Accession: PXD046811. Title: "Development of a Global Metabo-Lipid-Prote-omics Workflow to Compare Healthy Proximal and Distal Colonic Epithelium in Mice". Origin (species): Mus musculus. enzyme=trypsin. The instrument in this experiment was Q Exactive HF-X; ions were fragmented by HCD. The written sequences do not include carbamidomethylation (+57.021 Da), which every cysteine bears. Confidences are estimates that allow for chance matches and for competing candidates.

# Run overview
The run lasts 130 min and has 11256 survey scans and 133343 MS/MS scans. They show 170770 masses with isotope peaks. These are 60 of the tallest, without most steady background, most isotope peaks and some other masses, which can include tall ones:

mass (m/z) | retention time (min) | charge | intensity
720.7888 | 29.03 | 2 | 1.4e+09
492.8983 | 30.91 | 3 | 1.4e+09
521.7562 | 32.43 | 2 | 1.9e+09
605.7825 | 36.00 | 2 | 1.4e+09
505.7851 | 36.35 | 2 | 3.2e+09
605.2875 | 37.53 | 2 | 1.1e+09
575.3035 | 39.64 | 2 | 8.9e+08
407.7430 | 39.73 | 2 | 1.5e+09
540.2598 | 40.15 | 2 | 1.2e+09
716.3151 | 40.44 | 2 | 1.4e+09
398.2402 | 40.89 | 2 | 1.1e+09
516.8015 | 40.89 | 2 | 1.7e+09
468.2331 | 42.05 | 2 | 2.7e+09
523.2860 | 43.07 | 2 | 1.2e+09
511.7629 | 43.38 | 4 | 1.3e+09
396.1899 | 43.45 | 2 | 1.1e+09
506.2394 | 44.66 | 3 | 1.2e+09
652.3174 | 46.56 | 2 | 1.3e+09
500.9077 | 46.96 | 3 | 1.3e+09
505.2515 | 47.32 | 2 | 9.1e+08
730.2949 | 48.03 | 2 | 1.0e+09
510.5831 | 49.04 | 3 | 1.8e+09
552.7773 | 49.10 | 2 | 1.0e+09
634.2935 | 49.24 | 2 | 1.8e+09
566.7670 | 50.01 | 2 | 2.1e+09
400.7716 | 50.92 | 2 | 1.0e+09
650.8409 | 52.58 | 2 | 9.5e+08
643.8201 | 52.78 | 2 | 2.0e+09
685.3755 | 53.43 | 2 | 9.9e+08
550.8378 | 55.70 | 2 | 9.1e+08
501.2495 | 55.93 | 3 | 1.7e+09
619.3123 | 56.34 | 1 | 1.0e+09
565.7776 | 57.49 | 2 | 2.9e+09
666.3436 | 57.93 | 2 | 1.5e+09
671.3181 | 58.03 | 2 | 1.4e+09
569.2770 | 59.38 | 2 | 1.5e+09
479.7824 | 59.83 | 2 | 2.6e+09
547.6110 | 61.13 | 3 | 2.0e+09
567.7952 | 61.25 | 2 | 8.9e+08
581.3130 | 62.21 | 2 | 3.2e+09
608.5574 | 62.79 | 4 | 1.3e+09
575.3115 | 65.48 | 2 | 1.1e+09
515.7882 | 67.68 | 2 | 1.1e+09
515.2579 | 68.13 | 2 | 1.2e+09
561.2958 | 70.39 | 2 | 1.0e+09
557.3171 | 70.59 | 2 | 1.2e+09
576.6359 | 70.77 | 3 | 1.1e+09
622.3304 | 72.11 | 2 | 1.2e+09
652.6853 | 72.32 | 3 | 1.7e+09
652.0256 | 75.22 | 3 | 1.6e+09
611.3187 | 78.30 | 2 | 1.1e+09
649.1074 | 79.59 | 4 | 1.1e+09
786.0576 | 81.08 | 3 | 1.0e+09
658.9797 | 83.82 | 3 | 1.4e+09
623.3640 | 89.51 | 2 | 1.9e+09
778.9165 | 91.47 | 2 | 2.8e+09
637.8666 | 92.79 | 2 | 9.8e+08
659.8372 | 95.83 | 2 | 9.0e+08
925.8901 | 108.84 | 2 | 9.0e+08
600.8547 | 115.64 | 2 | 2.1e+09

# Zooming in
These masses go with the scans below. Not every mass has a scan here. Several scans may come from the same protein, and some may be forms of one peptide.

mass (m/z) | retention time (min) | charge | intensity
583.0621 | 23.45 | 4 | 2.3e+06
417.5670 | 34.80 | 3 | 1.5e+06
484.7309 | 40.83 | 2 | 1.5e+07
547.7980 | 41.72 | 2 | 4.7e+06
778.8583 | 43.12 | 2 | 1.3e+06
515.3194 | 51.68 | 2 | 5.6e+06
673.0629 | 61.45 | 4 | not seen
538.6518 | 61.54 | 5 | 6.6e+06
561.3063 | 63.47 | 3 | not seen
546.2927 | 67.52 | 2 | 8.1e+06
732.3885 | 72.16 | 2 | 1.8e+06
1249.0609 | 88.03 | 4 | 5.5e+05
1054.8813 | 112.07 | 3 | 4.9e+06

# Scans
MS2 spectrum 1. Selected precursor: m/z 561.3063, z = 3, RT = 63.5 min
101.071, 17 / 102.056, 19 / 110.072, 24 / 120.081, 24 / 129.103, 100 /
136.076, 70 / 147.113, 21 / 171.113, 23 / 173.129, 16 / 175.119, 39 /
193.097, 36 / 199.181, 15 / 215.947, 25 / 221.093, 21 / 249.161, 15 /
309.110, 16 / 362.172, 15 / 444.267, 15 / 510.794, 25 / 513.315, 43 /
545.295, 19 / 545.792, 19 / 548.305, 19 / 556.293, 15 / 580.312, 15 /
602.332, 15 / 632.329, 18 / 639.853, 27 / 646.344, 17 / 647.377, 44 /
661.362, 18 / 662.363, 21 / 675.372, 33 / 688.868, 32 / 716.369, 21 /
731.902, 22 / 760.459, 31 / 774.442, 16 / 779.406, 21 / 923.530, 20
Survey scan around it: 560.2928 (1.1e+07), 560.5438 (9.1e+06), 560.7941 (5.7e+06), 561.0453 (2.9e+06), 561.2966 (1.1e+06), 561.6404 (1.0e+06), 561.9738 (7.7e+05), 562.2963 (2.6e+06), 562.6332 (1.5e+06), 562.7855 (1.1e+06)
Fragment assignments: nothing assigned
Shortlist: no peptide assigned
Several fragments fit a peptide of similar m/z: TPYIVLSGSGK, charge 2, m/z 561.32; its peaks: y1+ 147.113, b3+ 362.172, y6+ 548.305, y7+ 647.377, y8+ 760.459, b7+ 774.442

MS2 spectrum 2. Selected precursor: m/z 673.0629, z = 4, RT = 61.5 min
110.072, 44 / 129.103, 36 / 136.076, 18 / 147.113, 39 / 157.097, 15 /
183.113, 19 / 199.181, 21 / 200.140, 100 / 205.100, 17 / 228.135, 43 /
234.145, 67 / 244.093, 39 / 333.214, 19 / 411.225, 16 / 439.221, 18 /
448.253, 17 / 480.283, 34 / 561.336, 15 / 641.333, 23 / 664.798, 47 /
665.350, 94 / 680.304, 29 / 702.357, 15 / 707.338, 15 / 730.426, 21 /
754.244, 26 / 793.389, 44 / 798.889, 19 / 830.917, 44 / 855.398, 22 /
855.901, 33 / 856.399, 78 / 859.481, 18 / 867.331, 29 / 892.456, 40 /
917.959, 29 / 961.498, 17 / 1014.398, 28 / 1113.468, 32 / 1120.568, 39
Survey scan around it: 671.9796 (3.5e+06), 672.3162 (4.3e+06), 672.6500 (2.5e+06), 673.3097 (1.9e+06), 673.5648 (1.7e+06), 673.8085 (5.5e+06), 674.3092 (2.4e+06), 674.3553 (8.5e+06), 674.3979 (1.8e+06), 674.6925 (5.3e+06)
Fragment assignments:
Imm-H	110.072
Imm-Y	136.076
a2+	205.100
y4+	448.253
y5+	561.336
y12++	702.357
y18+++	707.338
Shortlist:
  TMEAHPYSTMHNSNNYLHLSVSR, probability 0.60
Protein: Complement C3 (C3, P01027), if the peptide is right

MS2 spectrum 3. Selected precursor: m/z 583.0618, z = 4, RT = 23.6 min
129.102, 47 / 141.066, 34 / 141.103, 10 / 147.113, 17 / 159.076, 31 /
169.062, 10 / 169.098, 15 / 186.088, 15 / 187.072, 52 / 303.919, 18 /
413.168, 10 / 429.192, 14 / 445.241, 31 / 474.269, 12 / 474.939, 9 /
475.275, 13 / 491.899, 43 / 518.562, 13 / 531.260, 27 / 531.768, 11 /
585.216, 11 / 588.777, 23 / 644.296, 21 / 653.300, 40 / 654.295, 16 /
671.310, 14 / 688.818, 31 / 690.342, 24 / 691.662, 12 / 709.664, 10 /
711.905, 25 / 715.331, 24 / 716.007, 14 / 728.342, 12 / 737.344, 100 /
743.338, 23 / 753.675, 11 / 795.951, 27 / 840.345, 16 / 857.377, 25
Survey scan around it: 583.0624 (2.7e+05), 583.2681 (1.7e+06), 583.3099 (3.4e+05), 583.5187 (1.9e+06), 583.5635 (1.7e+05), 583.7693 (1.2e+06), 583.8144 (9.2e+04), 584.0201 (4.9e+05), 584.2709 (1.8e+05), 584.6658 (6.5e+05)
Fragment assignments:
y1-H2O+	129.102
y1+	147.113
b2-NH3+	169.062
b2+	186.088
y12+++	474.939
y12+++ isotope	475.275
y12++	711.905
y14++	795.951
Shortlist:
  GQAGPEGAAPAPEEDKKPKPARK, probability 0.60
Protein: Hypoxia up-regulated protein 1 (Hyou1, Q9JKR6), if the peptide is right

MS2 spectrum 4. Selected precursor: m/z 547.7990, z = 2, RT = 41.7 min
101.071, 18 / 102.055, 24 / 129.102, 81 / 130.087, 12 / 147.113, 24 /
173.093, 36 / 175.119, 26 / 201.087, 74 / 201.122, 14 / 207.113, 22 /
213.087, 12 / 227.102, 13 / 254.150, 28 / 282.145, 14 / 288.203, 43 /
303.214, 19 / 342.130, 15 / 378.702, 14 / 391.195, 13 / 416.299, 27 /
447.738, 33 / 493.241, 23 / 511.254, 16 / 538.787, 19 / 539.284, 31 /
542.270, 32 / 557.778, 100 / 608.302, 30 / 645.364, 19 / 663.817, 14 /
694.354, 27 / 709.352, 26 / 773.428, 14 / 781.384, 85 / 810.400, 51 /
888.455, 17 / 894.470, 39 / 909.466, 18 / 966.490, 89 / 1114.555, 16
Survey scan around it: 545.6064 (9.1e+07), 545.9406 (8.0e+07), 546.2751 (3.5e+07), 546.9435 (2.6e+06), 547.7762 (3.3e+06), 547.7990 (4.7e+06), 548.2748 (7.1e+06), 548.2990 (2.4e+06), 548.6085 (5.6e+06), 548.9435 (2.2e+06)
Fragment assignments:
Imm-E	102.055
y1+	175.119
y2+	288.203
precursor-H2O++	538.787
precursor-NH3++	539.284
y5+	709.352
y6+	810.400
y7+	909.466
y8+	966.490
Shortlist:
  KGVTYEELR, probability 0.99
Protein: OCIA domain-containing protein 1 (Ociad1, Q9CRD0)
Likely also present: QGIETPEDQNDLRK, charge 3, m/z 548.27; its peaks: y1+ 147.113, y2+ 303.214, y3+ 416.299, y5+ 645.364, y6+ 773.428, y7+ 888.455, y9+ 1114.555

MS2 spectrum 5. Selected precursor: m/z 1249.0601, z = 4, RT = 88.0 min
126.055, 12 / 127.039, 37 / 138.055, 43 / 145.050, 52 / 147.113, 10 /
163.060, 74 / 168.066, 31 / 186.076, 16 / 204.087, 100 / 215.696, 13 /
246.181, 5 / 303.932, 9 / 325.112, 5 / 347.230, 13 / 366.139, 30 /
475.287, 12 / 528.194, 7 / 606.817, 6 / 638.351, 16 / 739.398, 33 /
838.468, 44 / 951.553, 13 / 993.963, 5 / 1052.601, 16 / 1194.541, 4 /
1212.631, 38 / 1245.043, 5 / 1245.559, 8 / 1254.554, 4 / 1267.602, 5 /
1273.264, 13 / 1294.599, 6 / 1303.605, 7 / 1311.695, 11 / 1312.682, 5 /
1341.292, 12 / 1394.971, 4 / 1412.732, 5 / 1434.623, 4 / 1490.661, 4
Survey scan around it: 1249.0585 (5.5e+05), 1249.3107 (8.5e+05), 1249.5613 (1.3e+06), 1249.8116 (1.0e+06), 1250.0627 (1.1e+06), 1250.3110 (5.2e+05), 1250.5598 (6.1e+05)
Fragment assignments:
oxonium HexNAc fragment	138.055
y1+	147.113
oxonium HexNAc-2H2O	168.066
oxonium HexNAc-H2O	186.076
oxonium HexNAc	204.087
y2+	246.181
y3+	347.230
oxonium HexHexNAc	366.139
y4+	475.287
oxonium Hex2HexNAc	528.194
y10++	606.817
y5+	638.351
y6+	739.398
y7+	838.468
y8+	951.553
y9+	1052.601
y21++	1194.541
y10+	1212.631
Y1+++	1273.264
y11+	1311.695
Y3+++	1394.971
y12+	1412.732
Shortlist:
  RKDIN(HexNAc2Hex6)STAQNVMFYDMGSGSTVCTIVTYQTVK, probability 0.90
Protein: Hypoxia up-regulated protein 1 (Hyou1, Q9JKR6)

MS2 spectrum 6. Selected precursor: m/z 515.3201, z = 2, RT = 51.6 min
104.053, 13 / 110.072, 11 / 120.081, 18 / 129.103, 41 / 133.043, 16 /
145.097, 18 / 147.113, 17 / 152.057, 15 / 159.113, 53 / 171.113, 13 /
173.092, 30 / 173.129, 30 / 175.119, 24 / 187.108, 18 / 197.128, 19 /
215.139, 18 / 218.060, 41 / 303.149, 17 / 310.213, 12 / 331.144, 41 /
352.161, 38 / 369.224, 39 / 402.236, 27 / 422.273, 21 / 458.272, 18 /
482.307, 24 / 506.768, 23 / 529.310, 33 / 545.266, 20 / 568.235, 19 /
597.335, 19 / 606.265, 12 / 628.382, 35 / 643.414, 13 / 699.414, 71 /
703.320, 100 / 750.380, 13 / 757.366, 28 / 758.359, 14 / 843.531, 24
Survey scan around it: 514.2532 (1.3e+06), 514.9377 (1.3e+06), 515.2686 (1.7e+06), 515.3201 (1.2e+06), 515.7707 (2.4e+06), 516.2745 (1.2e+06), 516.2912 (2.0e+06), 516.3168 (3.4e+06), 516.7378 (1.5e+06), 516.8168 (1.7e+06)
Fragment assignments:
y1-H2O+	129.103
y1+	147.113
a2+	159.113
b2+	187.108
y4+	402.236
y8++	422.273
y6+	643.414
y8+	843.531
Shortlist:
  SVSIKIPASK, probability 0.90
Protein: Complement C3 (C3, P01027)

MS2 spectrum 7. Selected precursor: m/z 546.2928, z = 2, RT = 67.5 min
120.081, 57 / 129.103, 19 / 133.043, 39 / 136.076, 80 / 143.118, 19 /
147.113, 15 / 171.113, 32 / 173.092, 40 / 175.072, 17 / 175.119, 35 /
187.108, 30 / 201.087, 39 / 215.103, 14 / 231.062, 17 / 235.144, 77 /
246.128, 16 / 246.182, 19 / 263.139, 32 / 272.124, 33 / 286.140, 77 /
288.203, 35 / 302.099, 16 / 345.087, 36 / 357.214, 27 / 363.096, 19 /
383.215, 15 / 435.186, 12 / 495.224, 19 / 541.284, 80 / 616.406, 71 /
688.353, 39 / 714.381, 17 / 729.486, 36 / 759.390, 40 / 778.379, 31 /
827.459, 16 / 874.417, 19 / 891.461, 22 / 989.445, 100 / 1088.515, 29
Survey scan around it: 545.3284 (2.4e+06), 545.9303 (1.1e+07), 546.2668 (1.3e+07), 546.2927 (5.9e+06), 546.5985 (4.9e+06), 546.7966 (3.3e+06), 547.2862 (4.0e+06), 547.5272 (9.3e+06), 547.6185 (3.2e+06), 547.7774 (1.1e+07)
Fragment assignments:
y1-H2O+	129.103
Imm-C(cam)	133.043
y1+	147.113
a2+	175.072
y2+	246.182
b3-H2O+	345.087
b3+	363.096
y6+	616.406
y7+	729.486
Shortlist:
  DSCIGTLVVK, probability 0.90
Protein: Complement C3 (C3, P01027)

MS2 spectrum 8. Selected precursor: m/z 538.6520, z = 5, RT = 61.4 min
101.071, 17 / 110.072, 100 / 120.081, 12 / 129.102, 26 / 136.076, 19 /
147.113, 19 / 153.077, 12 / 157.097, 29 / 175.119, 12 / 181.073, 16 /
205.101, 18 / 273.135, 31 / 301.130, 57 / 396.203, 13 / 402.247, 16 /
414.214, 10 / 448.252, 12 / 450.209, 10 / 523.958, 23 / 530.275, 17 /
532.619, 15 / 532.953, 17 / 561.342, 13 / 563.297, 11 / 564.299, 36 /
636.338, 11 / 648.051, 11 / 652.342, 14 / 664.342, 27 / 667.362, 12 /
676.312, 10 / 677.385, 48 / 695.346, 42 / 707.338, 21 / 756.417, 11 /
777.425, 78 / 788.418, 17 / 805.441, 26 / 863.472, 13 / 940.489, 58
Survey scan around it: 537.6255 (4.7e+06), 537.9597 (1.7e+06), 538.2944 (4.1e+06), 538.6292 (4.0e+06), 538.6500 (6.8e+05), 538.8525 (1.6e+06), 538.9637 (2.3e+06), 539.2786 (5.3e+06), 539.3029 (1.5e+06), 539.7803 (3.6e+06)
Fragment assignments:
Imm-H	110.072
Imm-Y	136.076
y1+	175.119
a2+	205.101
y4+	448.252
y5+	561.342
y11-H2O++	636.338
y18+++	707.338
Shortlist:
  TMEAHPYSTMHNSNNYLHLSVSR, probability 0.60
Protein: Complement C3 (C3, P01027), if the peptide is right
Likely also present: HYLFDVQR, charge 2, m/z 539.28; its peaks: b2+ 301.130, y3+ 402.247, b3+ 414.214, y5+ 664.342, b5+ 676.312, y6+ 777.425, y7+ 940.489

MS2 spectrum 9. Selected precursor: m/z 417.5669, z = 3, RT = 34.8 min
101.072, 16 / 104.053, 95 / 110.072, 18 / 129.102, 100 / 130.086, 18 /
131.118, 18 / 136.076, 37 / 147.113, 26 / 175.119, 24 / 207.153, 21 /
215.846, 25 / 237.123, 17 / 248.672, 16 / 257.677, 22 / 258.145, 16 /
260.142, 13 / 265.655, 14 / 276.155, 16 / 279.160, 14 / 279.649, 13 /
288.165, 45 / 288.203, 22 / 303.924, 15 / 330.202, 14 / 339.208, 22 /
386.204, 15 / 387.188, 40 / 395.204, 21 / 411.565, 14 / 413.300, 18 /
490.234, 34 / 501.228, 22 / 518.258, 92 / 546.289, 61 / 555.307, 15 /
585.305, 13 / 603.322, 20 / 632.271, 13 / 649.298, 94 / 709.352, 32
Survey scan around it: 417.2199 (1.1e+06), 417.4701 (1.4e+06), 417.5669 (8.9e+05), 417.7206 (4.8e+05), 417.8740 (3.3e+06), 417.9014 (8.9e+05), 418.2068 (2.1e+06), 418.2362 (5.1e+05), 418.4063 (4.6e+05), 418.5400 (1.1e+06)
Relative to scan 4, the neutral mass is about 156.10 Da heavier. The peaks in common include that scan's y1+, y2+ and y5+.
Fragment assignments:
Imm-Y	136.076
y1+	175.119
y2+	288.203
precursor-H2O+++	411.565
y4+	546.289
y5+	709.352
Shortlist:
  RKGVTYEELR, probability 0.90
Protein: OCIA domain-containing protein 1 (Ociad1, Q9CRD0)

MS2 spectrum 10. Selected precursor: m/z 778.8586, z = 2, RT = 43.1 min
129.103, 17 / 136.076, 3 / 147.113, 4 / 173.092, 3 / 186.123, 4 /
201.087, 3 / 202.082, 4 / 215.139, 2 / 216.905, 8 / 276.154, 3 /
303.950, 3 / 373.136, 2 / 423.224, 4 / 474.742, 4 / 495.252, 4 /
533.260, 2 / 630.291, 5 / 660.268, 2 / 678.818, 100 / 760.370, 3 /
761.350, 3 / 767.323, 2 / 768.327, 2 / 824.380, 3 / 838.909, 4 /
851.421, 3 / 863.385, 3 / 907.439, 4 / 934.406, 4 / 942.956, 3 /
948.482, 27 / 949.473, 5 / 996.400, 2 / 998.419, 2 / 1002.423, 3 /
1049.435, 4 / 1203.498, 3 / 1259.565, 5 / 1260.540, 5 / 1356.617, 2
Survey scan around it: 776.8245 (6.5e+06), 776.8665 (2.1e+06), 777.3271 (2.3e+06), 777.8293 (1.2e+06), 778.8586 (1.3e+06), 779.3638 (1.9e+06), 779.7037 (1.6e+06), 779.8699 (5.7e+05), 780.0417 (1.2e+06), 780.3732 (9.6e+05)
Fragment assignments:
y1-H2O+	129.103
y1+	147.113
a2+	173.092
b2+	201.087
y2+	276.154
DQE internal	373.136
PPLN(deam) internal	423.224
y4+	533.260
y12++	630.291
y13++	678.818
y8+	863.385
y9+	934.406
y10+	1049.435
y12+	1259.565
y13+	1356.617
Shortlist:
  AEPPLN(deam)ASAGDQEEK, probability 0.99
Protein: Hypoxia up-regulated protein 1 (Hyou1, Q9JKR6)

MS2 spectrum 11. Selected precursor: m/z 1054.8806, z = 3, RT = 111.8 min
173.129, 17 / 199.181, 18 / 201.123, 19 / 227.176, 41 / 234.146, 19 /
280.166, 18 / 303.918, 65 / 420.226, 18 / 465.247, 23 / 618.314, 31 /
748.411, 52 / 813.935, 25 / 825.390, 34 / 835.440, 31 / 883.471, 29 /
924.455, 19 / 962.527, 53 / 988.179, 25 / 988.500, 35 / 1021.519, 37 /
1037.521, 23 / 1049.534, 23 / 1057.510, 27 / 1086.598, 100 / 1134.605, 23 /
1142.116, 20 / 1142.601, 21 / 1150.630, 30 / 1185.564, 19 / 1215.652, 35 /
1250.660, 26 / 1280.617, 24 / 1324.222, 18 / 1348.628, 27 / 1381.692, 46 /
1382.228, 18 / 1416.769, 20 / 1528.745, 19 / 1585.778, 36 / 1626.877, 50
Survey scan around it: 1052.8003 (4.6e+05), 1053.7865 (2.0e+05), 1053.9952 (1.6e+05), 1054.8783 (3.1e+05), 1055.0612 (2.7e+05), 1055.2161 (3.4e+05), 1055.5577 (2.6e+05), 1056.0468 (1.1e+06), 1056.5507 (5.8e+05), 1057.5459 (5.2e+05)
Fragment assignments:
a2+	173.129
b2+	201.123
y10++	618.314
y8-H2O+	1049.534
y19++	1086.598
y20-NH3++	1142.116
y20++	1150.630
y22++	1250.660
y23++	1324.222
y24++	1381.692
Shortlist:
  SLAEDFAEQPIKDAVITVPAFFNQAERR, probability 0.90
Protein: Hypoxia up-regulated protein 1 (Hyou1, Q9JKR6)

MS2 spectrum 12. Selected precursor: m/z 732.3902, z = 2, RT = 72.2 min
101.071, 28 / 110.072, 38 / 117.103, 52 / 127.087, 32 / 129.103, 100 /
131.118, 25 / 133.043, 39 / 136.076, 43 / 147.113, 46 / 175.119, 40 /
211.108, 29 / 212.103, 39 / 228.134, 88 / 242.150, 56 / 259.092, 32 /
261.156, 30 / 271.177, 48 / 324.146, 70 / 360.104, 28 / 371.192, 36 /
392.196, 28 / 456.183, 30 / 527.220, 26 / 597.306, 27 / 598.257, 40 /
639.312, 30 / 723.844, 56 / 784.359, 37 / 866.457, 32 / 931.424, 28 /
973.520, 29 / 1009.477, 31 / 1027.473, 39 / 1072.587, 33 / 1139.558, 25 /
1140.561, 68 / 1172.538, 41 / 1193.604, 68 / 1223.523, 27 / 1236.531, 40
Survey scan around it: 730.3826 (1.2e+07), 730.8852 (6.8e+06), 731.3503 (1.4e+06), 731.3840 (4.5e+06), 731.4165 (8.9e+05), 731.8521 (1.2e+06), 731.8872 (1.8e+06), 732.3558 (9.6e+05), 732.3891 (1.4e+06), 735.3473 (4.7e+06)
Fragment assignments:
y1-H2O+	129.103
Imm-Y	136.076
y1+	147.113
y2+	261.156
y3+	392.196
b7+	973.520
b8+	1072.587
Shortlist:
  IRYYTYLVMNK, probability 0.90
Protein: Complement C3 (C3, P01027)
Likely also present: LQEYFSVAAGAGDH, charge 2, m/z 732.84; its peaks: b2+ 242.150, b3+ 371.192, y5+ 456.183, y6+ 527.220, y7+ 598.257, y9+ 784.359, y10+ 931.424

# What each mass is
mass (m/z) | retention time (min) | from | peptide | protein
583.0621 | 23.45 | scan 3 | GQAGPEGAAPAPEEDKKPKPARK (uncertain) | Hyou1, if the peptide is right
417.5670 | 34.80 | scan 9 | RKGVTYEELR | Ociad1
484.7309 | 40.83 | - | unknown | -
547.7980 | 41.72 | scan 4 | KGVTYEELR | Ociad1
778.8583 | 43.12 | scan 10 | AEPPLN(deam)ASAGDQEEK | Hyou1
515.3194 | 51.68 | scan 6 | SVSIKIPASK | C3
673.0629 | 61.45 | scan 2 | TMEAHPYSTMHNSNNYLHLSVSR (uncertain) | C3, if the peptide is right
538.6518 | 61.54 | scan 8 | TMEAHPYSTMHNSNNYLHLSVSR (uncertain) | C3, if the peptide is right
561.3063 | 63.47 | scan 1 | unknown | -
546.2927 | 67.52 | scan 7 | DSCIGTLVVK | C3
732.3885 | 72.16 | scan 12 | IRYYTYLVMNK | C3
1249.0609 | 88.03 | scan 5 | RKDIN(HexNAc2Hex6)STAQNVMFYDMGSGSTVCTIVTYQTVK | Hyou1
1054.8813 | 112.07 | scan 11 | SLAEDFAEQPIKDAVITVPAFFNQAERR | Hyou1

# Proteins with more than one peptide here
- Scans 4 and 9: 2 peptides of OCIA domain-containing protein 1 (Ociad1, Q9CRD0). These scans cover residues 196-205 of its 247 residues.
- Scans 5, 10 and 11: 3 peptides of Hypoxia up-regulated protein 1 (Hyou1, Q9JKR6). These scans cover residues 159-186, 218-249 and 926-940 of its 999 residues. Scan 3 may belong here too.
- Scans 6, 7 and 12: 3 peptides of Complement C3 (C3, P01027). These scans cover residues 86-95, 487-497 and 557-566 of its 1663 residues. Scans 2 and 8 may belong here too.